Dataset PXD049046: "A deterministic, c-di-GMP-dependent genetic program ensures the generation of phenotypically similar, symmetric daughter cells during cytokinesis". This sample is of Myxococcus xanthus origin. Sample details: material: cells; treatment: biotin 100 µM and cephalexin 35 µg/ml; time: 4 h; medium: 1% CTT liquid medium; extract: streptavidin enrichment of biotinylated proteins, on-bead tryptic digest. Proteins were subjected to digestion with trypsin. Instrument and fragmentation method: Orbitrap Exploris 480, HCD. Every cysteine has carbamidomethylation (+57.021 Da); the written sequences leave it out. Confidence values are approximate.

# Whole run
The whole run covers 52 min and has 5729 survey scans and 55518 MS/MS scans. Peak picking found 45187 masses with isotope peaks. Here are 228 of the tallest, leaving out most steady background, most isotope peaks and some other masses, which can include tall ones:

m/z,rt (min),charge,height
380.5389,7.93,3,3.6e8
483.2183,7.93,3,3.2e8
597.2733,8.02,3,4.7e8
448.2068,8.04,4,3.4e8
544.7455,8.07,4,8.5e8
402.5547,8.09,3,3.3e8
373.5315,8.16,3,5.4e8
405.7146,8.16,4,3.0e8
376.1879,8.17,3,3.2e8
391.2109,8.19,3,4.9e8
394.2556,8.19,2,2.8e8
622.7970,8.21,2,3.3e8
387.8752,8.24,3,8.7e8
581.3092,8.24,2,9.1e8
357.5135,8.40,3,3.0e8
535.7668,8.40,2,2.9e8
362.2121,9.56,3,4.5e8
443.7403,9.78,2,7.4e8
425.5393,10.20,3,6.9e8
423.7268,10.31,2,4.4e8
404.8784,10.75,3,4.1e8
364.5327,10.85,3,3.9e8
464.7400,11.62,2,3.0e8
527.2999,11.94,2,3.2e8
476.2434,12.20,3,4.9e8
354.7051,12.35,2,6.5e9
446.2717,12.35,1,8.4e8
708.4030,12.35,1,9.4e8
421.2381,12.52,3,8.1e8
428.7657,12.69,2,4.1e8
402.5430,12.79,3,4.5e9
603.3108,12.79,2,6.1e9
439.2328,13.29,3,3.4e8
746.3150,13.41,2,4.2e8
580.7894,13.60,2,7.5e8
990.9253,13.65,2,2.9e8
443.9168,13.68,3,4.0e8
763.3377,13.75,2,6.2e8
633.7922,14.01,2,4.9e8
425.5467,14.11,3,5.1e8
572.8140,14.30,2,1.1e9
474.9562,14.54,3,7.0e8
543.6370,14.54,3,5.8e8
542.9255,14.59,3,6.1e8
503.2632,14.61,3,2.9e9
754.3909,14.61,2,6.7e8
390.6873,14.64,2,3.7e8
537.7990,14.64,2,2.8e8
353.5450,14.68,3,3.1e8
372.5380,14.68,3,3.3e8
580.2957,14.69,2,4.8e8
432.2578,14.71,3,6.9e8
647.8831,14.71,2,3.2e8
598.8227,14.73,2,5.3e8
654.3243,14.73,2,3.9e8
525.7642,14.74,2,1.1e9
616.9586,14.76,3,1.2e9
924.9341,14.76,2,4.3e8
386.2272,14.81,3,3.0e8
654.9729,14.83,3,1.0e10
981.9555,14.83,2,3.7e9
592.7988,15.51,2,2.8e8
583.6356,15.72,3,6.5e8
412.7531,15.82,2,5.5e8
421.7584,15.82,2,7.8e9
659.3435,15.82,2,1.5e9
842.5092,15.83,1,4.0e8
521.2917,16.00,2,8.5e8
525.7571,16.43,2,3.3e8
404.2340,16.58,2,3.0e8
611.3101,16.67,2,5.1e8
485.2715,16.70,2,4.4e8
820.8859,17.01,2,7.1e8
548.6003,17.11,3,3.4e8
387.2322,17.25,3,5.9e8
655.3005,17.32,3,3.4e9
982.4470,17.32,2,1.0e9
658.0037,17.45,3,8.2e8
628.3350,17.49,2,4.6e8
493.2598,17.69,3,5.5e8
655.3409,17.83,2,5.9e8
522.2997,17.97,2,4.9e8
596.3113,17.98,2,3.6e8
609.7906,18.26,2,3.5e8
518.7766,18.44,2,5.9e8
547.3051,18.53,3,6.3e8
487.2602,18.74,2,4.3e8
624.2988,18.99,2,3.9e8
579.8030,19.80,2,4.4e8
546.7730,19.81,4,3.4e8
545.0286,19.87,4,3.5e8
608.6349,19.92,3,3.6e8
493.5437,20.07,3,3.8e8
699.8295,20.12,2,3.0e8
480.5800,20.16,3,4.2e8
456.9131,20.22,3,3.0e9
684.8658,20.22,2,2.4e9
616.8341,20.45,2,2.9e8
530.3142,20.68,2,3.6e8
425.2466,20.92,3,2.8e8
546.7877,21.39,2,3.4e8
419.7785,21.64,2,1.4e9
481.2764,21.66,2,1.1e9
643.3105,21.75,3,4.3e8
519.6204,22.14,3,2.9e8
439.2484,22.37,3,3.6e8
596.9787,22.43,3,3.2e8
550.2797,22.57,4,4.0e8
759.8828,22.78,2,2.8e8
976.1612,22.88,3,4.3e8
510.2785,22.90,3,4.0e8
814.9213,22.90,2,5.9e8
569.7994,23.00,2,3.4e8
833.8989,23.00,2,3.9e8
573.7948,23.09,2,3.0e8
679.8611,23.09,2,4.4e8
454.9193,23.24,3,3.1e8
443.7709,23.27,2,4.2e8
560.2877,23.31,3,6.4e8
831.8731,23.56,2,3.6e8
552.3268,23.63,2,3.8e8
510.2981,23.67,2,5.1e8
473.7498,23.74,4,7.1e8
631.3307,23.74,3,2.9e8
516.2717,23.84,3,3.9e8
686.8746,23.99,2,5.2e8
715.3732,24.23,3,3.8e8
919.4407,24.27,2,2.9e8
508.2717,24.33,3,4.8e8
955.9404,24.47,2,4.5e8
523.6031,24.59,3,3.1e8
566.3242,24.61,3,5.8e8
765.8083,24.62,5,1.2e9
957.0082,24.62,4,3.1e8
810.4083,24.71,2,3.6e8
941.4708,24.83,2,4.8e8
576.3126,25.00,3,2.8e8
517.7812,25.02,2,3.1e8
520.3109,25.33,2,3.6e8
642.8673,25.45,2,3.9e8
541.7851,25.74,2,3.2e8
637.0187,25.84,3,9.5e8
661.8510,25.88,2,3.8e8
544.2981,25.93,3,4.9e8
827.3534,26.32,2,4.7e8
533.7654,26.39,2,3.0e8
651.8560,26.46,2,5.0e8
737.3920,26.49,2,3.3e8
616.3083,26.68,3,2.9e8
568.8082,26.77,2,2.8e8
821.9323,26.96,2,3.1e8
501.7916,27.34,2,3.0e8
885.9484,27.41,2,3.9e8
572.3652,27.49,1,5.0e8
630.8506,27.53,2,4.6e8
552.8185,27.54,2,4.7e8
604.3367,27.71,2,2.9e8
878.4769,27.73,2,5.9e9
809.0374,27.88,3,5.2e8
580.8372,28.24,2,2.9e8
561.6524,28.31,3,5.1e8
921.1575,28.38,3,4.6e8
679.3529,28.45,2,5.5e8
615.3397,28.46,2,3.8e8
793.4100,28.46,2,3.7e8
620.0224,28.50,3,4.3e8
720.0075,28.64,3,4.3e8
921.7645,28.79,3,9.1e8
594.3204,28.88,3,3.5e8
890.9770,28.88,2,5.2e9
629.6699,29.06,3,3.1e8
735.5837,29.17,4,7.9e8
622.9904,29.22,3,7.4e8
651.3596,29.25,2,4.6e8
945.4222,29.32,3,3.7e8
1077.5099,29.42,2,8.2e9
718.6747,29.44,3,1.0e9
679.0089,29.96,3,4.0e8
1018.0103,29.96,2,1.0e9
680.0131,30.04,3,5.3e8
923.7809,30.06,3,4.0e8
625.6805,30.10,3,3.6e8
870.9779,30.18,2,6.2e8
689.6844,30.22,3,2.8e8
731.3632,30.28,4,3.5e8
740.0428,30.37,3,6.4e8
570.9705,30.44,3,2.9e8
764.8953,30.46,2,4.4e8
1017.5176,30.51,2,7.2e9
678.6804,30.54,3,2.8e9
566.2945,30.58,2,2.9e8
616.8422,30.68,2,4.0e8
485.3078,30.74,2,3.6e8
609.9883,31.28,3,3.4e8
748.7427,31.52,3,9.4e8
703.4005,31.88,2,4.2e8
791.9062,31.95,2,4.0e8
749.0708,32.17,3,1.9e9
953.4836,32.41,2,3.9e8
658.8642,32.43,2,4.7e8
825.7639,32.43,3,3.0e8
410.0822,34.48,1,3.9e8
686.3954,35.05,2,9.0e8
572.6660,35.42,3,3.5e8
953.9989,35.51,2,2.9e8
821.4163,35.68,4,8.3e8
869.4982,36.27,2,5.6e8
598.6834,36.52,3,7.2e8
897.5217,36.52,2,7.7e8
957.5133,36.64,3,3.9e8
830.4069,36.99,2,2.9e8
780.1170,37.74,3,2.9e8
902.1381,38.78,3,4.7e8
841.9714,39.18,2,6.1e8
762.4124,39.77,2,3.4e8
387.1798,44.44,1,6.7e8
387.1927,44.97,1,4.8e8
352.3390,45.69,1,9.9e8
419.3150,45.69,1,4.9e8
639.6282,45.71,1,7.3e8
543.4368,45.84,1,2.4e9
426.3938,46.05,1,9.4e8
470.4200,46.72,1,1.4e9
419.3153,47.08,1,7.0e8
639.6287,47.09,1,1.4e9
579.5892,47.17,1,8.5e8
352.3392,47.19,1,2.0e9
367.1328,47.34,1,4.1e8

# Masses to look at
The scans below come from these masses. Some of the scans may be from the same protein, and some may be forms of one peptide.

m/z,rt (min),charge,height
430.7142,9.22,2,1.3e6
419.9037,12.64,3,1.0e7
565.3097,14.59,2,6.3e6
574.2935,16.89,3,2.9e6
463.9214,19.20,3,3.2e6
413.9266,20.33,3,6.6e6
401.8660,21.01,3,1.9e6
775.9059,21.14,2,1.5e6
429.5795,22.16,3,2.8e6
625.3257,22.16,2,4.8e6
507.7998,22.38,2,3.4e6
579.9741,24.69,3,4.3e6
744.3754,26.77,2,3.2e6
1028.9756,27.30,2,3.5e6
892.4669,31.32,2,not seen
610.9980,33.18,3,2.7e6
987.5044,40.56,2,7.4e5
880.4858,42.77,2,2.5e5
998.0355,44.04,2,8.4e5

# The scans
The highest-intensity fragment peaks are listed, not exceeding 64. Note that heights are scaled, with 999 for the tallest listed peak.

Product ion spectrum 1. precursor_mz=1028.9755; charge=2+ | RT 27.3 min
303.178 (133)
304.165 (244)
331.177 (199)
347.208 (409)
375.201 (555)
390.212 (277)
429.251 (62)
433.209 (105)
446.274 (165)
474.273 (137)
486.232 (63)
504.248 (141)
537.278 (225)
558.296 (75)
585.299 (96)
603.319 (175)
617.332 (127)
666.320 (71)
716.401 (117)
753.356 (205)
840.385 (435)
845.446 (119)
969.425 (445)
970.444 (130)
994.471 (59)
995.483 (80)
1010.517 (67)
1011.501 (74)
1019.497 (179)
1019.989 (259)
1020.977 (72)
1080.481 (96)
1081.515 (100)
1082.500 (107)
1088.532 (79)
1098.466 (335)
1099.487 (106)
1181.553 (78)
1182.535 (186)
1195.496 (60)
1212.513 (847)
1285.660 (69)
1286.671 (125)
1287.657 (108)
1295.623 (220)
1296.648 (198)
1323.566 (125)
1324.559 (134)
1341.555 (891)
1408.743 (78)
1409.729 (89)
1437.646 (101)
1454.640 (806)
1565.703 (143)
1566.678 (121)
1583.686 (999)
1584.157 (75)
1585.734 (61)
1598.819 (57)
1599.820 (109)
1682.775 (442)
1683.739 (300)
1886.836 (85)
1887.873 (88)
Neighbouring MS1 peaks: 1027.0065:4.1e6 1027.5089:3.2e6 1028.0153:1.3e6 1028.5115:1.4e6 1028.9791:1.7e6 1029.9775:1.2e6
Labelled peaks: 303.178 [y3 +AGR], 390.212 [y4 +S], 537.278 [y5 +F], 666.320 [y6 +E], 753.356 [y7 +S], 840.385 [y8 +S], 969.425 [y9 +E], 1098.466 [y10 +E], 1212.513 [y11 +N], 1341.555 [y12 +E], 1454.640 [y13 +L], 1583.686 [y14 +E], 1682.775 [y15 +V], 1886.836 [y17 +GF], 375.201 [b4], 474.273 [b5 +V], 603.319 [b6 +E], 716.401 [b7 +L], 845.446 [b8 +E], 1088.532 [b10 +NE], 1080.481 [y10-H2O], 1195.496 [y11-NH3], 1323.566 [y12-H2O], 1566.678 [y14-NH3], 585.299 [b6-H2O], 347.208 [a4], 446.274 [a5], 1019.989 [prec-H2O^2], 304.165 [int VGF], 433.209 [int GFVE], 1324.559 [y12-H2O 13C]
Best hit: AVGFVELENEESSEFSAGR, near certain, 99%
From: Recombination-associated protein RdgC (rdgC, A0A7Y4IJZ7)

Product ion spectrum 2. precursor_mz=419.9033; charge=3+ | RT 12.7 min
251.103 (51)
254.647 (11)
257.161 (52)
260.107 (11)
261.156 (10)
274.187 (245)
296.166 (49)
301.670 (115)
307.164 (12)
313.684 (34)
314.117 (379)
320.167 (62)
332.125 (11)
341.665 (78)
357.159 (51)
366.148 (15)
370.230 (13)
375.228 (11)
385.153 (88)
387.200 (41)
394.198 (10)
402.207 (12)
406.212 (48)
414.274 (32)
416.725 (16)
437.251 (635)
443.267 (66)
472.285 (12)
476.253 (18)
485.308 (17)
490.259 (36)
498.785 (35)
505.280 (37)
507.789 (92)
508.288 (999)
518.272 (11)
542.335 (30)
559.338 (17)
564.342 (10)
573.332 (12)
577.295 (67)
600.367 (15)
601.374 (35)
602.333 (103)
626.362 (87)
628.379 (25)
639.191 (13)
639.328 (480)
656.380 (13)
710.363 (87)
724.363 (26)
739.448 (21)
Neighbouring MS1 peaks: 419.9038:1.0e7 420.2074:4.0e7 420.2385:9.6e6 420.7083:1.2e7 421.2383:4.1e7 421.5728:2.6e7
Labelled peaks: 406.212 [y3 +CVK], 505.280 [y4 +V], 602.333 [y5 +P], 301.670 [y5^2], 387.200 [y7^2 +GN], 414.274 [b4], 485.308 [b5 +A], 542.335 [b6 +G]
Best hit: KVSVAGNPVCVK, very likely, 90%
From: Uncharacterized protein (MXAN_7133, Q1CWH7)
Probable co-eluting peptide: EAMAYVR, charge 2, m/z 420.21; its peaks: 274.187 [y2], 332.125 [b3], 437.251 [y3], 508.288 [y4], 639.328 [y5], 710.363 [y6]

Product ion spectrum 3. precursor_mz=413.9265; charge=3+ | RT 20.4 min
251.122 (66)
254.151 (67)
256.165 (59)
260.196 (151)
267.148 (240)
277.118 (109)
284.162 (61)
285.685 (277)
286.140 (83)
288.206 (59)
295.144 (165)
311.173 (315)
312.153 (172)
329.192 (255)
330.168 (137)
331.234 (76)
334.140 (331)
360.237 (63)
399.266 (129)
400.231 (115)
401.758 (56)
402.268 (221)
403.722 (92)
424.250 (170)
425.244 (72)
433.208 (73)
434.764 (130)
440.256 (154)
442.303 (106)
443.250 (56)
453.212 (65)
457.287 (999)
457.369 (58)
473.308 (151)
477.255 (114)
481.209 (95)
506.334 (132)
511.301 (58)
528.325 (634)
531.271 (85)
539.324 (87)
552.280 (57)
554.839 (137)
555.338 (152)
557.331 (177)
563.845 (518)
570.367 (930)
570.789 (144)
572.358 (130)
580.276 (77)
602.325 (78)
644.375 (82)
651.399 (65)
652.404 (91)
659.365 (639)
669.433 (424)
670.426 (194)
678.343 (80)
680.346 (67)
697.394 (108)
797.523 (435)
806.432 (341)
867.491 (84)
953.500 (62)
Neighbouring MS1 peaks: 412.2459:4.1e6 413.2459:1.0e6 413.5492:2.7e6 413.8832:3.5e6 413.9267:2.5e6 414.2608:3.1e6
Labelled peaks: 260.196 [y2 +LK], 331.234 [y3 +A], 402.268 [y4 +A], 473.308 [y5 +A], 570.367 [y6 +P], 285.685 [y6^2], 669.433 [y7 +V], 797.523 [y8 +K], 399.266 [y8^2], 506.334 [y10^2 +TI], 563.845 [y11^2 +D], 330.168 [b3 +IDT], 443.250 [b4 +I], 670.426 [b6 +KV], 554.839 [y11-H2O^2], 555.338 [y11-NH3^2], 312.153 [b3-H2O], 425.244 [b4-H2O], 652.404 [b6-H2O], 256.165 [int AAL], 311.173 [int PAAA], 442.303 [int TIKV]
Best hit: IDTIKVPAAALK, near certain, 99%
From: Recombination-associated protein RdgC (rdgC, A0A7Y4IJZ7)
Probable co-eluting peptide: VGEFFMAPGRK, charge 3, m/z 413.55; its peaks: 286.140 [b3], 360.237 [y3], 433.208 [b4], 457.287 [y4], 528.325 [y5], 580.276 [b5], 659.365 [y6], 806.432 [y7], 953.500 [y8]

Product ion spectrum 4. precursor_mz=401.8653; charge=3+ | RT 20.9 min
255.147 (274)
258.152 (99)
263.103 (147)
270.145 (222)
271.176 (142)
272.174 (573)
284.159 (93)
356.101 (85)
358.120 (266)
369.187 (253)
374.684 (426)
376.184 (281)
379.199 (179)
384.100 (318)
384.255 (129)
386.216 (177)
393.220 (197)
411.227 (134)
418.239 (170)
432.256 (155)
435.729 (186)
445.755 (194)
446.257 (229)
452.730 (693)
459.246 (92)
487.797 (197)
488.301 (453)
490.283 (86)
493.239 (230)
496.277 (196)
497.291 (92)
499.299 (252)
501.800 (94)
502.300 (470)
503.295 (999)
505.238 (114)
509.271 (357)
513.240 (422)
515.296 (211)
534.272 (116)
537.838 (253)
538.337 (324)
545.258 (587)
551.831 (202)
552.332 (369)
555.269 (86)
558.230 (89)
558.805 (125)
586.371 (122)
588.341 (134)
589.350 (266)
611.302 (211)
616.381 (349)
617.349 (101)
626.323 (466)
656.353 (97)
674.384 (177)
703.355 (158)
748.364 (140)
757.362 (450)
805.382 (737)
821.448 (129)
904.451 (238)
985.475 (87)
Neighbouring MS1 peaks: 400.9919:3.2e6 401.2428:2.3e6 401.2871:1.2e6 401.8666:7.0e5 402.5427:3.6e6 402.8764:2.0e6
Labelled peaks: 376.184 [y3 +NDK], 513.240 [y4 +H], 626.323 [y5 +L], 757.362 [y6 +M], 435.729 [y7^2 +L], 985.475 [y8 +D], 493.239 [y8^2]
Best hit: AFDLMLHNDK, very likely, 90%
From: Uncharacterized protein (MXAN_7133, Q1CWH7)
Probable co-eluting peptide: STLVGHDTFTK, charge 3, m/z 402.54; its peaks: 496.277 [y4], 611.302 [y5], 748.364 [y6], 805.382 [y7], 904.451 [y8]

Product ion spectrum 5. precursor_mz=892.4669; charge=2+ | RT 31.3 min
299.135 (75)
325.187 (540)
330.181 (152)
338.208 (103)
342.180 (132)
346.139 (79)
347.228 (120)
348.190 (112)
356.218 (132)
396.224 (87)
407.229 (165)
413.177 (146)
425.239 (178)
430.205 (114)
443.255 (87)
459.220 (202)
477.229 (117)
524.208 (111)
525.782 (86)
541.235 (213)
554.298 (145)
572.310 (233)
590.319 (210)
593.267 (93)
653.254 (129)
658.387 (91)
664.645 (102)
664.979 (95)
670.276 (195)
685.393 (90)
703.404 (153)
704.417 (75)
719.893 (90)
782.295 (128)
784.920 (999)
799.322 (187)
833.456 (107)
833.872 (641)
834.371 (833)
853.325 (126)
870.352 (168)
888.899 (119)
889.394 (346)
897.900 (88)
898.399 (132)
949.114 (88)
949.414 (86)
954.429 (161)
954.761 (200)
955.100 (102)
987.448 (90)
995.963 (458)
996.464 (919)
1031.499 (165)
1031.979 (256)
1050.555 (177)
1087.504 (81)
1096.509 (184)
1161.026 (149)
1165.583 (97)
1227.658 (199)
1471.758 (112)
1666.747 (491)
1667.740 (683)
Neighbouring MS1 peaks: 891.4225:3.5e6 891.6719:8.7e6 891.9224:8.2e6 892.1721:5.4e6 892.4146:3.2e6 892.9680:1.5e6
Labelled peaks: 1227.658 [y12], 1471.758 [y14 +PF], 784.920 [y15^2 +P]
Best hit: NTPPFPVMQGPVIAMGK, toss-up, 60% / another sequence or form, toss-up, 40%
From: Uncharacterized protein (MXAN_7133, Q1CWH7), if the peptide is right
Probable co-eluting peptide: ELLSFLPSNNQEEAPVQPCEDDAFRAEESLK, charge 4, m/z 891.42; its peaks: 347.228 [y3], 356.218 [b3], 590.319 [b5], 703.404 [b6], 1050.555 [y9], 1165.583 [y10], 1666.747 [y14]

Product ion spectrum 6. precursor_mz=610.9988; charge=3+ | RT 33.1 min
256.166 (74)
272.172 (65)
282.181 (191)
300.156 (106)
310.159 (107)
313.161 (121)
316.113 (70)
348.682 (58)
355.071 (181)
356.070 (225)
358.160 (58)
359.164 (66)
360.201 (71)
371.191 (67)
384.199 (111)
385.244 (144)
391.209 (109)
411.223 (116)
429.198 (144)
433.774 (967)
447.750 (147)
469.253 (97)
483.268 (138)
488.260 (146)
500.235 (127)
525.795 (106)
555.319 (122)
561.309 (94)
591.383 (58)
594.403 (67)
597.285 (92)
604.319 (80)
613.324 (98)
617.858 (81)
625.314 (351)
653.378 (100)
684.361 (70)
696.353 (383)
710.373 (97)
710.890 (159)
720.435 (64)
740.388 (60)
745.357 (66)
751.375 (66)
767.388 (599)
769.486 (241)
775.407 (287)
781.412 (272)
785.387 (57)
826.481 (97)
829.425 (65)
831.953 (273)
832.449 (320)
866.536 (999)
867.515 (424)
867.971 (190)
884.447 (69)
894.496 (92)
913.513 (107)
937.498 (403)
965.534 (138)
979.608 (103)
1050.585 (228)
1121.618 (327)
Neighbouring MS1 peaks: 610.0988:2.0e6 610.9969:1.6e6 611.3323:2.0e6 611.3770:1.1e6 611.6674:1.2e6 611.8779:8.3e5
Labelled peaks: 360.201 [y3 +GQR], 488.260 [y4 +Q], 625.314 [y5 +H], 313.161 [y5^2], 696.353 [y6 +A], 348.682 [y6^2], 767.388 [y7 +A], 384.199 [y7^2], 937.498 [y9 +AV], 469.253 [y9^2], 1050.585 [y10 +L], 525.795 [y10^2], 1121.618 [y11 +A], 561.309 [y11^2], 617.858 [y12^2 +I], 653.378 [y13^2 +A], 710.890 [y14^2 +D], 775.407 [y15^2 +E], 831.953 [y16^2 +L], 282.181 [b3 +PAL], 411.223 [b4 +E], 597.285 [b6 +DA], 710.373 [b7 +I], 781.412 [b8 +A], 894.496 [b9 +L], 965.534 [b10 +A], 256.166 [int AIA], 300.156 [int DAI], 316.113 [int EDA], 358.160 [int LED], 371.191 [int DAIA], 429.198 [int ALED], 832.449 [y16^2 13C]
Best hit: PALEDAIALAVAAHQGQR, near certain, 99%
From: GTP pyrophosphokinase (MXAN_1364, Q1DCK2)

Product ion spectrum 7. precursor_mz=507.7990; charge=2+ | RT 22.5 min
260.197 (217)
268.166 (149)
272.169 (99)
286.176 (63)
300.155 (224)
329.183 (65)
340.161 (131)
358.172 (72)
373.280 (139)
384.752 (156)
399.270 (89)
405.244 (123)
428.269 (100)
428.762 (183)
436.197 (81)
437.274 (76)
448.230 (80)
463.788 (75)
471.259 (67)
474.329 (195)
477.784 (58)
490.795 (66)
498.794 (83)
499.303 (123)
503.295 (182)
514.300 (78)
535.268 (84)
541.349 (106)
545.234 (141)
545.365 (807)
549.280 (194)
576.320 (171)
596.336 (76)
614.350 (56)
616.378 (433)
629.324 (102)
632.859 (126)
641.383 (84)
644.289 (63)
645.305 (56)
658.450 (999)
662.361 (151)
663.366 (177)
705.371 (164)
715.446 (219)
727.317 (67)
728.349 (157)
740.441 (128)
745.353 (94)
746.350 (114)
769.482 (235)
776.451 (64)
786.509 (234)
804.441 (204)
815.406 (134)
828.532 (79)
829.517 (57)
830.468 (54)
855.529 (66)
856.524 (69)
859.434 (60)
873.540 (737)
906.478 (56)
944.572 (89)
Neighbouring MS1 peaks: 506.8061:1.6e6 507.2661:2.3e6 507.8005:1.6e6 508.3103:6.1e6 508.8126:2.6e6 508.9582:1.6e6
Labelled peaks: 503.295 [y4], 616.378 [y5 +L], 715.446 [y6 +V], 828.532 [y7 +L], 300.155 [b3 +GEL], 498.794 [prec-H2O^2]
Best hit: GELVLSLQR, likely, 75% / another sequence or form, long shot, 25%
From: FAD-linked oxidase (BHS09_31940, A0AAE6G5K0), if the peptide is right
Probable co-eluting peptide: AASQIATLLK, charge 2, m/z 508.31; its peaks: 260.197 [y2], 358.172 [b4], 373.280 [y3], 471.259 [b5], 474.329 [y4], 545.365 [y5], 658.450 [y6], 786.509 [y7], 873.540 [y8], 944.572 [y9]

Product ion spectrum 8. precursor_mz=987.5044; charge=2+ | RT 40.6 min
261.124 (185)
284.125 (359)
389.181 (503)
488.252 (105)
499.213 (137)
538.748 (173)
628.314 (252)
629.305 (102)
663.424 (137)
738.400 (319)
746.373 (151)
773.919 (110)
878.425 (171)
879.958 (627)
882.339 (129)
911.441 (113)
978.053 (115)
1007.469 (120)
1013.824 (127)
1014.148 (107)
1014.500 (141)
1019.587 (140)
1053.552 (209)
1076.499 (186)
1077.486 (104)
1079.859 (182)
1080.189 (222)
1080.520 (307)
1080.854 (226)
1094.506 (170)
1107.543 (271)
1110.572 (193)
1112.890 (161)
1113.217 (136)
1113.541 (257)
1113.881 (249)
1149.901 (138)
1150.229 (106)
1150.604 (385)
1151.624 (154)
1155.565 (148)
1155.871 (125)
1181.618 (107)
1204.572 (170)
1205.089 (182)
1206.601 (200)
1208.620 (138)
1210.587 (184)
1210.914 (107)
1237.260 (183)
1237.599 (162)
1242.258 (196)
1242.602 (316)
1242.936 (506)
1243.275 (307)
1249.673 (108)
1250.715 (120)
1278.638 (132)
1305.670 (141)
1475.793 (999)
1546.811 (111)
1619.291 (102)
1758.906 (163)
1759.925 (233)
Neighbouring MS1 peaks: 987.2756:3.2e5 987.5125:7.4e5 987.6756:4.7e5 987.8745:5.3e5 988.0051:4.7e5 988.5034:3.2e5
Labelled peaks: 663.424 [y5], 1019.587 [y8 +DQL], 1475.793 [y12], 738.400 [y12^2], 1546.811 [y13 +A], 773.919 [y13^2], 1758.906 [y15 +PD], 879.958 [y15^2], 499.213 [b5], 284.125 [int PDA]
Best hit: SQPDAPEVMDQLYVLLR, very likely, 90%
From: Tetratricopeptide repeat protein (HNV28_11350, A0A7Y4IGN7)

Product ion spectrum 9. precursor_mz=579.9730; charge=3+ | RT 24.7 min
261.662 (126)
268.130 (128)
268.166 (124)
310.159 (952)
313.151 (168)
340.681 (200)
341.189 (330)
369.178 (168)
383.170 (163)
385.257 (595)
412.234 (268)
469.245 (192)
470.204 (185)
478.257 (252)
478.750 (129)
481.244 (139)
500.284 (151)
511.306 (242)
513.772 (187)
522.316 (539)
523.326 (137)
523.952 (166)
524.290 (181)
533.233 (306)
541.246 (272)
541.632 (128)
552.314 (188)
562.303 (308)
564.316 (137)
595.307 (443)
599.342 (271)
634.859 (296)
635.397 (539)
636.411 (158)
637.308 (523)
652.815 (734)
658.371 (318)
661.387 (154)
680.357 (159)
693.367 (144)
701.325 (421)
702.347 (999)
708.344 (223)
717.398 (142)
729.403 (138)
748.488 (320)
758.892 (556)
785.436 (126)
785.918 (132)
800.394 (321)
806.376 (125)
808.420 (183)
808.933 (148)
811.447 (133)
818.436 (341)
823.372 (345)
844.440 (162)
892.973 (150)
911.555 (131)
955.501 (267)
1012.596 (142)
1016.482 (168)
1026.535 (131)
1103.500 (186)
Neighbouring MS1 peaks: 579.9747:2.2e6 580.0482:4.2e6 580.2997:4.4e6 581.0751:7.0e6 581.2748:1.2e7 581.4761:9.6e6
Labelled peaks: 385.257 [y3 +PLR], 522.316 [y4 +H], 261.662 [y4^2], 635.397 [y5 +L], 748.488 [y6 +I], 911.555 [y7 +Y], 1012.596 [y8 +T], 599.342 [y10^2 +GQ], 634.859 [y11^2 +A], 541.632 [y12^3 +K[Biotin]], 470.204 [b2 +DK[Biotin]], 541.246 [b3 +A]
Best hit: DK[Biotin]AGQTYILHPLR, very likely, 90%
From: GTP pyrophosphokinase (MXAN_1364, Q1DCK2)

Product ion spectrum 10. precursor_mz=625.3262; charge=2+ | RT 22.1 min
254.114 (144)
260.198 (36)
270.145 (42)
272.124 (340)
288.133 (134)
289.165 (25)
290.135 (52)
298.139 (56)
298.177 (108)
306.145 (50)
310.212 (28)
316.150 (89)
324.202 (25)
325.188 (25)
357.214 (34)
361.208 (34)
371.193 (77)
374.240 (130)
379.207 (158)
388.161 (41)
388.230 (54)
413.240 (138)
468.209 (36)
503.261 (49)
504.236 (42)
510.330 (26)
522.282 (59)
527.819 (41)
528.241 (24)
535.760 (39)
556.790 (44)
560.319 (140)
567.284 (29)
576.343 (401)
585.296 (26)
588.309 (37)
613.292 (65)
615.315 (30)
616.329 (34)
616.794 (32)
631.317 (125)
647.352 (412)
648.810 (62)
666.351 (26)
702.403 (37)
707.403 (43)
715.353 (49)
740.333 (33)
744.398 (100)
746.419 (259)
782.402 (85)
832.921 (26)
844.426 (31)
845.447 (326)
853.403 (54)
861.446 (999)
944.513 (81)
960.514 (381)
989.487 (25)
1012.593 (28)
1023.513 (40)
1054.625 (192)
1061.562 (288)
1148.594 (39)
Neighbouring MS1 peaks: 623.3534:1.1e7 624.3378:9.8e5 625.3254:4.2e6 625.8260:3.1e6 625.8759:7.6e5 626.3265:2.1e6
Labelled peaks: 260.198 [y2 +LK], 374.240 [y3 +N], 560.319 [y4 +W], 647.352 [y5 +S], 746.419 [y6 +V], 861.446 [y7 +D], 960.514 [y8 +V], 1061.562 [y9 +T], 1148.594 [y10 +S], 290.135 [b3 +TST], 357.214 [y3-NH3], 844.426 [y7-NH3], 522.282 [y9-H2O^2], 272.124 [b3-H2O], 371.193 [b4-H2O], 298.139 [int TVD-H2O], 316.150 [int TVD], 388.161 [int SWN]
Best hit: TSTVDVSWNLK, near certain, 99%
From: Recombination-associated protein RdgC (rdgC, A0A7Y4IJZ7)

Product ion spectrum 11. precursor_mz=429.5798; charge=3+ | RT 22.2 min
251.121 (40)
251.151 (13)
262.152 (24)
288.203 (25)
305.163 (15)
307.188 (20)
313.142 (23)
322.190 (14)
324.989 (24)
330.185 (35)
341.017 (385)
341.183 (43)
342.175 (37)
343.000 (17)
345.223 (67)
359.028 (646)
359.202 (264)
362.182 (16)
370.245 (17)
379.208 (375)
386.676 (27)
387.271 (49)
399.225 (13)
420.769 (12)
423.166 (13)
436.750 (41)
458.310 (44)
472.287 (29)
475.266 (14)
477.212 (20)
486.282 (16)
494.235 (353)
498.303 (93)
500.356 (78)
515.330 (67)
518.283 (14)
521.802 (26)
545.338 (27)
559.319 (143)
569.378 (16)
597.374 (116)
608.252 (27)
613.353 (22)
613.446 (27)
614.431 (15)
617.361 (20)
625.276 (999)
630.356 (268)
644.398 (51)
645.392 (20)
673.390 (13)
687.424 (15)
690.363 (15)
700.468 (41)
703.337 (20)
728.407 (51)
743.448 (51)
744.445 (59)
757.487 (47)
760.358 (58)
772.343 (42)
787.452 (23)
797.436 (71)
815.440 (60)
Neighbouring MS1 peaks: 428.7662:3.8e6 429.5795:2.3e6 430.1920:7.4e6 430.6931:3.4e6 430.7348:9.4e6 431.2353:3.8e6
Labelled peaks: 262.152 [y2 +SR], 359.202 [y3 +P], 472.287 [y4 +L], 559.319 [y5 +S], 690.363 [y6 +M], 498.303 [b4], 597.374 [b5 +V], 728.407 [b6 +M], 815.440 [b7 +S], 342.175 [y3-NH3], 797.436 [b7-H2O], 399.225 [b7-H2O^2], 569.378 [a5], 787.452 [a7]
Best hit: LRVEVMSLPSR, near certain, 99%
From: NADH dehydrogenase (BHS09_05550, A0AAE6FWM2)
Probable co-eluting peptide: LIDGLGIR, charge 2, m/z 428.77; its peaks: 288.203 [y2], 345.223 [y3], 458.310 [y4], 515.330 [y5], 630.356 [y6]

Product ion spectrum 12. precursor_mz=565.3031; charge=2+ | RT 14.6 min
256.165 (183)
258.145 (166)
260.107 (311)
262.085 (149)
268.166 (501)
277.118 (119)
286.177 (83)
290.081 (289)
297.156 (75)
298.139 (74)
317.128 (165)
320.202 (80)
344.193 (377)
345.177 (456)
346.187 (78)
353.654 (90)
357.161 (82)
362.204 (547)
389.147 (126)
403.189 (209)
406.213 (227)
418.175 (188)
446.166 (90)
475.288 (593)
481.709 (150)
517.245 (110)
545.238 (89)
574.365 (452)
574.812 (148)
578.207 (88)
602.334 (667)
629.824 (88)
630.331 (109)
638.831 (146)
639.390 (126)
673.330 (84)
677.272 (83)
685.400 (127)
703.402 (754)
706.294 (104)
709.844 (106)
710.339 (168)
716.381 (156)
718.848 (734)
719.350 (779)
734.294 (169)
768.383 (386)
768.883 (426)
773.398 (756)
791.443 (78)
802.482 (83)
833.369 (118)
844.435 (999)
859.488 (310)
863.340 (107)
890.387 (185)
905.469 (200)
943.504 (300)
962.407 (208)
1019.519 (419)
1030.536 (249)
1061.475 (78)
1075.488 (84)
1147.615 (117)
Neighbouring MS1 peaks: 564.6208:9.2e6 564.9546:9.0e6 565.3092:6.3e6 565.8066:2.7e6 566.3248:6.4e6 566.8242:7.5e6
Relative to scan 2, this peptide measures about 128.10 Da lighter. Shared peaks include scan 2's y3 and y5. Moved by the same mass: scan 2's b4 to 286.177 (b3 here).
Labelled peaks: 406.213 [y3 +CVK], 602.334 [y5 +PV], 716.381 [y6 +N], 773.398 [y7 +G], 844.435 [y8 +A], 943.504 [y9 +V], 1030.536 [y10 +S], 286.177 [b3 +VSV], 268.166 [b3-H2O], 258.145 [int SVA], 357.161 [int PVC]
Best hit: VSVAGNPVCVK, near certain, 99%
From: Uncharacterized protein (MXAN_7133, Q1CWH7)
Probable co-eluting peptide: GVVCEKCGVEVIQSK, charge 3, m/z 564.62; its peaks: 256.165 [b3], 362.204 [y3], 475.288 [y4], 545.238 [b5], 673.330 [b6], 703.402 [y6], 833.369 [b7], 859.488 [y8], 890.387 [b8], 1019.519 [y9], 1147.615 [y10]

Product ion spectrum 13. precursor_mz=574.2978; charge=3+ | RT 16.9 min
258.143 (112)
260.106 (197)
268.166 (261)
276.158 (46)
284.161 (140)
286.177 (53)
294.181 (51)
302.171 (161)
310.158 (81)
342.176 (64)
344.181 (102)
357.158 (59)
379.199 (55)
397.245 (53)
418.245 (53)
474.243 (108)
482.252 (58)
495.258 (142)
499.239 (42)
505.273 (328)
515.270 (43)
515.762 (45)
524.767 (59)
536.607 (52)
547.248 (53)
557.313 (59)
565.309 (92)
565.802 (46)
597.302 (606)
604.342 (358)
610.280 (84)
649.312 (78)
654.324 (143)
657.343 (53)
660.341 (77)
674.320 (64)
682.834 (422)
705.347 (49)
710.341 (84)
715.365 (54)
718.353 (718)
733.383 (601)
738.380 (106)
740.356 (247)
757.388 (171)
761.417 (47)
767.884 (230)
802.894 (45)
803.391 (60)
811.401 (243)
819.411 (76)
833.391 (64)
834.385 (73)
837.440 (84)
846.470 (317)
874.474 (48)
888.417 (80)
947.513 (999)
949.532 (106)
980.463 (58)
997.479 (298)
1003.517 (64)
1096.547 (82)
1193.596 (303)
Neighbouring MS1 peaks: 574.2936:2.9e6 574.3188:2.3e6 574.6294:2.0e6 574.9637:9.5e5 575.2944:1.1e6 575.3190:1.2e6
Relative to scan 12, the neutral mass is about 591.28 Da heavier. The peaks in common include that scan's b3. Moved by the same mass: scan 12's y3 to 997.479 (y8 here), y5 to 1193.596 (y10 here).
Labelled peaks: 294.181 [y2 +FK], 495.258 [y4 +SN], 610.280 [y5 +D], 738.380 [y6 +K], 837.440 [y7 +V], 997.479 [y8 +C], 499.239 [y8^2], 1096.547 [y9 +V], 1193.596 [y10 +P], 597.302 [y10^2], 654.324 [y11^2 +N], 682.834 [y12^2 +G], 718.353 [y13^2 +A], 767.884 [y14^2 +V], 811.401 [y15^2 +S], 286.177 [b3 +VSV], 980.463 [y8-NH3], 674.320 [y12-NH3^2], 802.894 [y15-NH3^2], 268.166 [b3-H2O], 705.347 [b14-H2O^2], 258.143 [int SVA], 260.106 [int VC], 342.176 [int VAGN], 357.158 [int PVC], 803.391 [y15-NH3^2 13C]
Best hit: VSVAGNPVCVKDSNFK, very likely, 90%
From: Uncharacterized protein (MXAN_7133, Q1CWH7)

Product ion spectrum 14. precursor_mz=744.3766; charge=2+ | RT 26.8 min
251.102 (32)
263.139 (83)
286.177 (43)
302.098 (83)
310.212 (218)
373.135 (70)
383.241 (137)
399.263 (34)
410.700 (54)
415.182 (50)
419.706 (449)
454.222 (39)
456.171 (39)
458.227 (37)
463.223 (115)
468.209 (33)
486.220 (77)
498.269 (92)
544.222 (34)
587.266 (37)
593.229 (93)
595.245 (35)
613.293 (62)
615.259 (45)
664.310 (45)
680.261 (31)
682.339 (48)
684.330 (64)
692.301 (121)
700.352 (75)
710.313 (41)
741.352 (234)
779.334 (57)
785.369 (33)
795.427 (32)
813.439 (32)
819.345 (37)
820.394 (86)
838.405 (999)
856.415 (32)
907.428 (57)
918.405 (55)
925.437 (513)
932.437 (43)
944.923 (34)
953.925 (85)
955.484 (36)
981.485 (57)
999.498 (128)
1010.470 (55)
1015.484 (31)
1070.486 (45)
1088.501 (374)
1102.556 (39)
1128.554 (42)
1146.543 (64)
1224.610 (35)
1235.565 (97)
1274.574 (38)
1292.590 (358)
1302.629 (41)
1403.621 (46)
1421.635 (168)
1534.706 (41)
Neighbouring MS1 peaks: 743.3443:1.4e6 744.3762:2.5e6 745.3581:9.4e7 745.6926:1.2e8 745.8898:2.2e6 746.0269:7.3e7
Labelled peaks: 856.415 [y7], 955.484 [y8 +V], 1102.556 [y9 +F], 1302.629 [y11 +AE], 838.405 [y7-H2O], 419.706 [y7-H2O^2]
Best hit: GKAEFVNFSFDVK, toss-up, 60% / another sequence or form, toss-up, 40%
From: Uncharacterized protein (MXAN_7133, Q1CWH7), if the peptide is right
Probable co-eluting peptide: ITLAGEDLEGFYSPGADDHVK, charge 3, m/z 745.35; its peaks: 383.241 [y3], 399.263 [b4], 498.269 [y4], 613.293 [y5], 684.330 [y6], 700.352 [b7], 741.352 [y7], 813.439 [b8], 925.437 [y9], 999.498 [b10], 1088.501 [y10], 1235.565 [y11], 1292.590 [y12], 1421.635 [y13]

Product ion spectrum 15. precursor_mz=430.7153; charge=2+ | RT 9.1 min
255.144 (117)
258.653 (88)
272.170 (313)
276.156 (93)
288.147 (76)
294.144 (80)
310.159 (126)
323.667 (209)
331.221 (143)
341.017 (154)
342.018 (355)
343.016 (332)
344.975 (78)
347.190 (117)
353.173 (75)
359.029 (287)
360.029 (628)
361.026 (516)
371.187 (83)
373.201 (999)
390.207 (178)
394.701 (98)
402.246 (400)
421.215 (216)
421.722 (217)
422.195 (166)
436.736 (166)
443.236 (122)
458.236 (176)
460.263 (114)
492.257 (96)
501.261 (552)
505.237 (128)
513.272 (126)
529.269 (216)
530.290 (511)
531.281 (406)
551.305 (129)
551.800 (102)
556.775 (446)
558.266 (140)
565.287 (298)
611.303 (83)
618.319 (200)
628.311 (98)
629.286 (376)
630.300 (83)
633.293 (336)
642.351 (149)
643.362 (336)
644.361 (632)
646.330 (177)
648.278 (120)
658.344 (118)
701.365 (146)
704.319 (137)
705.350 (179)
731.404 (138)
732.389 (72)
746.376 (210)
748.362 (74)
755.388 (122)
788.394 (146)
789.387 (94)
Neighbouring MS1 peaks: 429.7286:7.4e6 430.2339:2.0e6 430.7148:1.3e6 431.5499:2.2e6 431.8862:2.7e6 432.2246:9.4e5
Labelled peaks: -
Best hit: no peptide assigned

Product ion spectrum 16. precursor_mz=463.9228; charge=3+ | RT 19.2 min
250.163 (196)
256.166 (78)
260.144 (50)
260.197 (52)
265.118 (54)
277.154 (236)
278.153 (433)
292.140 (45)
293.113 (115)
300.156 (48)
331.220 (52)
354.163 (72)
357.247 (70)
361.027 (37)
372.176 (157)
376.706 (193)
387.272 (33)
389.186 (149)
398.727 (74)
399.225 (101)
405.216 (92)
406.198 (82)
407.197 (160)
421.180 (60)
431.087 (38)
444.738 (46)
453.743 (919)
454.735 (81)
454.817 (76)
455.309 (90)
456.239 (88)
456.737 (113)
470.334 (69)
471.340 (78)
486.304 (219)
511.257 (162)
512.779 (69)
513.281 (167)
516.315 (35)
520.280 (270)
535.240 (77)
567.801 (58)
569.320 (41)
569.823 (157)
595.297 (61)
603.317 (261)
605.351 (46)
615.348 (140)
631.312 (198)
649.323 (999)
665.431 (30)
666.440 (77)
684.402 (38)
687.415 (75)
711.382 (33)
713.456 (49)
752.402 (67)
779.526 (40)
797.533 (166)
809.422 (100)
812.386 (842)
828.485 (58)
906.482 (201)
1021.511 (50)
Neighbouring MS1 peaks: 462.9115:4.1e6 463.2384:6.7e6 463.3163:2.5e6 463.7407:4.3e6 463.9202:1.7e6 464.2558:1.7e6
Labelled peaks: 486.304 [y4], 615.348 [y5 +E], 752.402 [y6 +H], 376.706 [y6^2], 809.422 [y7 +G], 405.216 [y7^2], 906.482 [y8 +P], 453.743 [y8^2], 1021.511 [y9 +D], 511.257 [y9^2], 567.801 [y10^2 +I], 603.317 [y11^2 +A], 256.166 [b3 +ALA], 444.738 [y8-H2O^2], 292.140 [int PGH], 300.156 [int AID], 421.180 [int PGHE]
Best hit: ALAIDPGHEPTLR, near certain, 99%
From: Tetratricopeptide repeat protein (HNV28_11350, A0A7Y4IGN7)
Probable co-eluting peptide: LYELEMK, charge 2, m/z 463.24; its peaks: 277.154 [b2], 278.153 [y2], 406.198 [b3], 407.197 [y3], 520.280 [y4], 649.323 [y5], 812.386 [y6]

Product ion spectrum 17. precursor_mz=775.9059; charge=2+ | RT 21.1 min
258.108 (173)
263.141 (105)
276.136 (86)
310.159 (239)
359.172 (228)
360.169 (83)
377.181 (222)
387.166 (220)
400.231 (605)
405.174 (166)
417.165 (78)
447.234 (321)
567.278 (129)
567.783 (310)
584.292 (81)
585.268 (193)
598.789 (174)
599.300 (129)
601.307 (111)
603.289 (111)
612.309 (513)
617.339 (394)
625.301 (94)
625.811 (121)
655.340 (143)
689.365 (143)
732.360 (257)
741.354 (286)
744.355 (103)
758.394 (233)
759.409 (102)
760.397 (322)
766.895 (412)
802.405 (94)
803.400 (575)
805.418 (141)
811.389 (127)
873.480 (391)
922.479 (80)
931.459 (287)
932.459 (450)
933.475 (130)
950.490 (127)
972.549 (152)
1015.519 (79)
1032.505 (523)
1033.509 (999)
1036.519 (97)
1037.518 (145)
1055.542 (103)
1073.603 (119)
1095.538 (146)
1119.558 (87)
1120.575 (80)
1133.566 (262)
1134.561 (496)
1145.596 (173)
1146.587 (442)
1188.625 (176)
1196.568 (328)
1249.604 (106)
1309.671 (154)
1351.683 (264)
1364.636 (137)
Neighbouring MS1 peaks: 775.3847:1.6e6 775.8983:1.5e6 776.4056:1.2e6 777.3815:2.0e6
Labelled peaks: 1196.568 [y11], 598.789 [y11^2], 1309.671 [y12 +L], 655.340 [y12^2], 759.409 [b6], 922.479 [b7 +Y], 1037.518 [b8 +D], 1134.561 [b9 +P], 567.783 [b9^2], 766.895 [prec-H2O^2]
Best hit: AK[Acetyl]LFAWYDPGAAAK, likely, 75% / [Acetyl]-AKLFAWYDPGAAAK, long shot, 10% / another sequence or form, long shot, 15%
The fragments leave the site open.
From: Tetratricopeptide repeat protein (HNV28_11350, A0A7Y4IGN7)

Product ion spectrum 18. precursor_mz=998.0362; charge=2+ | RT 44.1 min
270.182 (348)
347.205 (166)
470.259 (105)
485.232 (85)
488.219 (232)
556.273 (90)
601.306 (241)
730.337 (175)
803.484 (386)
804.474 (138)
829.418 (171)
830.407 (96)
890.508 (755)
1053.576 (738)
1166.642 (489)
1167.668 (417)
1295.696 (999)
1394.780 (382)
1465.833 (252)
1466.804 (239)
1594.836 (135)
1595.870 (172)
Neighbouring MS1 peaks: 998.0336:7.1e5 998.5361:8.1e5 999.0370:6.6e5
Labelled peaks: 347.205 [y3 +ATR], 803.484 [y7], 890.508 [y8 +S], 1053.576 [y9 +Y], 1166.642 [y10 +L], 1295.696 [y11 +E], 1394.780 [y12 +V], 1465.833 [y13 +A], 1594.836 [y14 +E], 270.182 [b3 +VLG], 601.306 [b6 +MEA], 829.418 [b8 +VE]
Best hit: VLGMEAVELYSPFLVATR, near certain, 99%
From: Tetratricopeptide repeat protein (HNV28_11350, A0A7Y4IGN7)

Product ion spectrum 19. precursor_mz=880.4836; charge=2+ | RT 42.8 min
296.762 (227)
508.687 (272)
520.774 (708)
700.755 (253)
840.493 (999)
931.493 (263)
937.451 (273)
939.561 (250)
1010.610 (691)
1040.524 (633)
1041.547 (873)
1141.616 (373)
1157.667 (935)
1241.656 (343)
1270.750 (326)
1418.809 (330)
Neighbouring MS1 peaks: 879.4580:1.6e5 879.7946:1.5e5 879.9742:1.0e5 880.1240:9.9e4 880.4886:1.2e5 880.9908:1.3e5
Labelled peaks: 840.493 [y8], 939.561 [y9 +V], 1157.667 [y11 +FA], 1270.750 [y12 +L]
Best hit: QDVFLFAVPDVAAVLR, very likely, 90%
From: FAD-linked oxidase (BHS09_31940, A0AAE6G5K0)

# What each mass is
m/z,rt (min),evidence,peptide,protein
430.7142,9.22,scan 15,unknown,-
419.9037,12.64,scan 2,KVSVAGNPVCVK,Uncharacterized protein (Q1CWH7)
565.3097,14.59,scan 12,VSVAGNPVCVK,Uncharacterized protein (Q1CWH7)
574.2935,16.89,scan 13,VSVAGNPVCVKDSNFK,Uncharacterized protein (Q1CWH7)
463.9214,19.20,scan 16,ALAIDPGHEPTLR,Tetratricopeptide repeat protein (A0A7Y4IGN7)
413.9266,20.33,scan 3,IDTIKVPAAALK,rdgC
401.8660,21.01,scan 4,AFDLMLHNDK,Uncharacterized protein (Q1CWH7)
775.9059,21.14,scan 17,AK[Acetyl]LFAWYDPGAAAK (site uncertain),Tetratricopeptide repeat protein (A0A7Y4IGN7)
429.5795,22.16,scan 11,LRVEVMSLPSR,NADH dehydrogenase (A0AAE6FWM2)
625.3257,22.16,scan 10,TSTVDVSWNLK,rdgC
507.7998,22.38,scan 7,GELVLSLQR (uncertain),"FAD-linked oxidase (A0AAE6G5K0), if the peptide is right"
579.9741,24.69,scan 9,DK[Biotin]AGQTYILHPLR,GTP pyrophosphokinase (Q1DCK2)
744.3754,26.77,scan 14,GKAEFVNFSFDVK (uncertain),"Uncharacterized protein (Q1CWH7), if the peptide is right"
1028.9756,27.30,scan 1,AVGFVELENEESSEFSAGR,rdgC
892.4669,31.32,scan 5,NTPPFPVMQGPVIAMGK (uncertain),"Uncharacterized protein (Q1CWH7), if the peptide is right"
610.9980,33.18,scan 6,PALEDAIALAVAAHQGQR,GTP pyrophosphokinase (Q1DCK2)
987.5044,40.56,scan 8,SQPDAPEVMDQLYVLLR,Tetratricopeptide repeat protein (A0A7Y4IGN7)
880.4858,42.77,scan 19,QDVFLFAVPDVAAVLR,FAD-linked oxidase (A0AAE6G5K0)
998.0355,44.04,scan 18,VLGMEAVELYSPFLVATR,Tetratricopeptide repeat protein (A0A7Y4IGN7)

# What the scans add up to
- Scans 1, 3 and 10: 3 peptides of Recombination-associated protein RdgC (rdgC, A0A7Y4IJZ7). These scans cover residues 50-68, 81-92 and 134-144 of its 215 residues.
- Scans 2, 4, 12 and 13: 4 peptides of Uncharacterized protein (MXAN_7133, Q1CWH7). These scans cover residues 70-86 and 128-137 of its 168 residues. Scans 5 and 14 may belong here too.
- Scans 6 and 9: 2 peptides of GTP pyrophosphokinase (MXAN_1364, Q1DCK2). These scans cover residues 2-32 of its 140 residues.
- Scans 8, 16, 17 and 18: 4 peptides of Tetratricopeptide repeat protein (HNV28_11350, A0A7Y4IGN7). These scans cover residues 273-286, 3482-3494, 3556-3572 and 3874-3891 of its 4093 residues.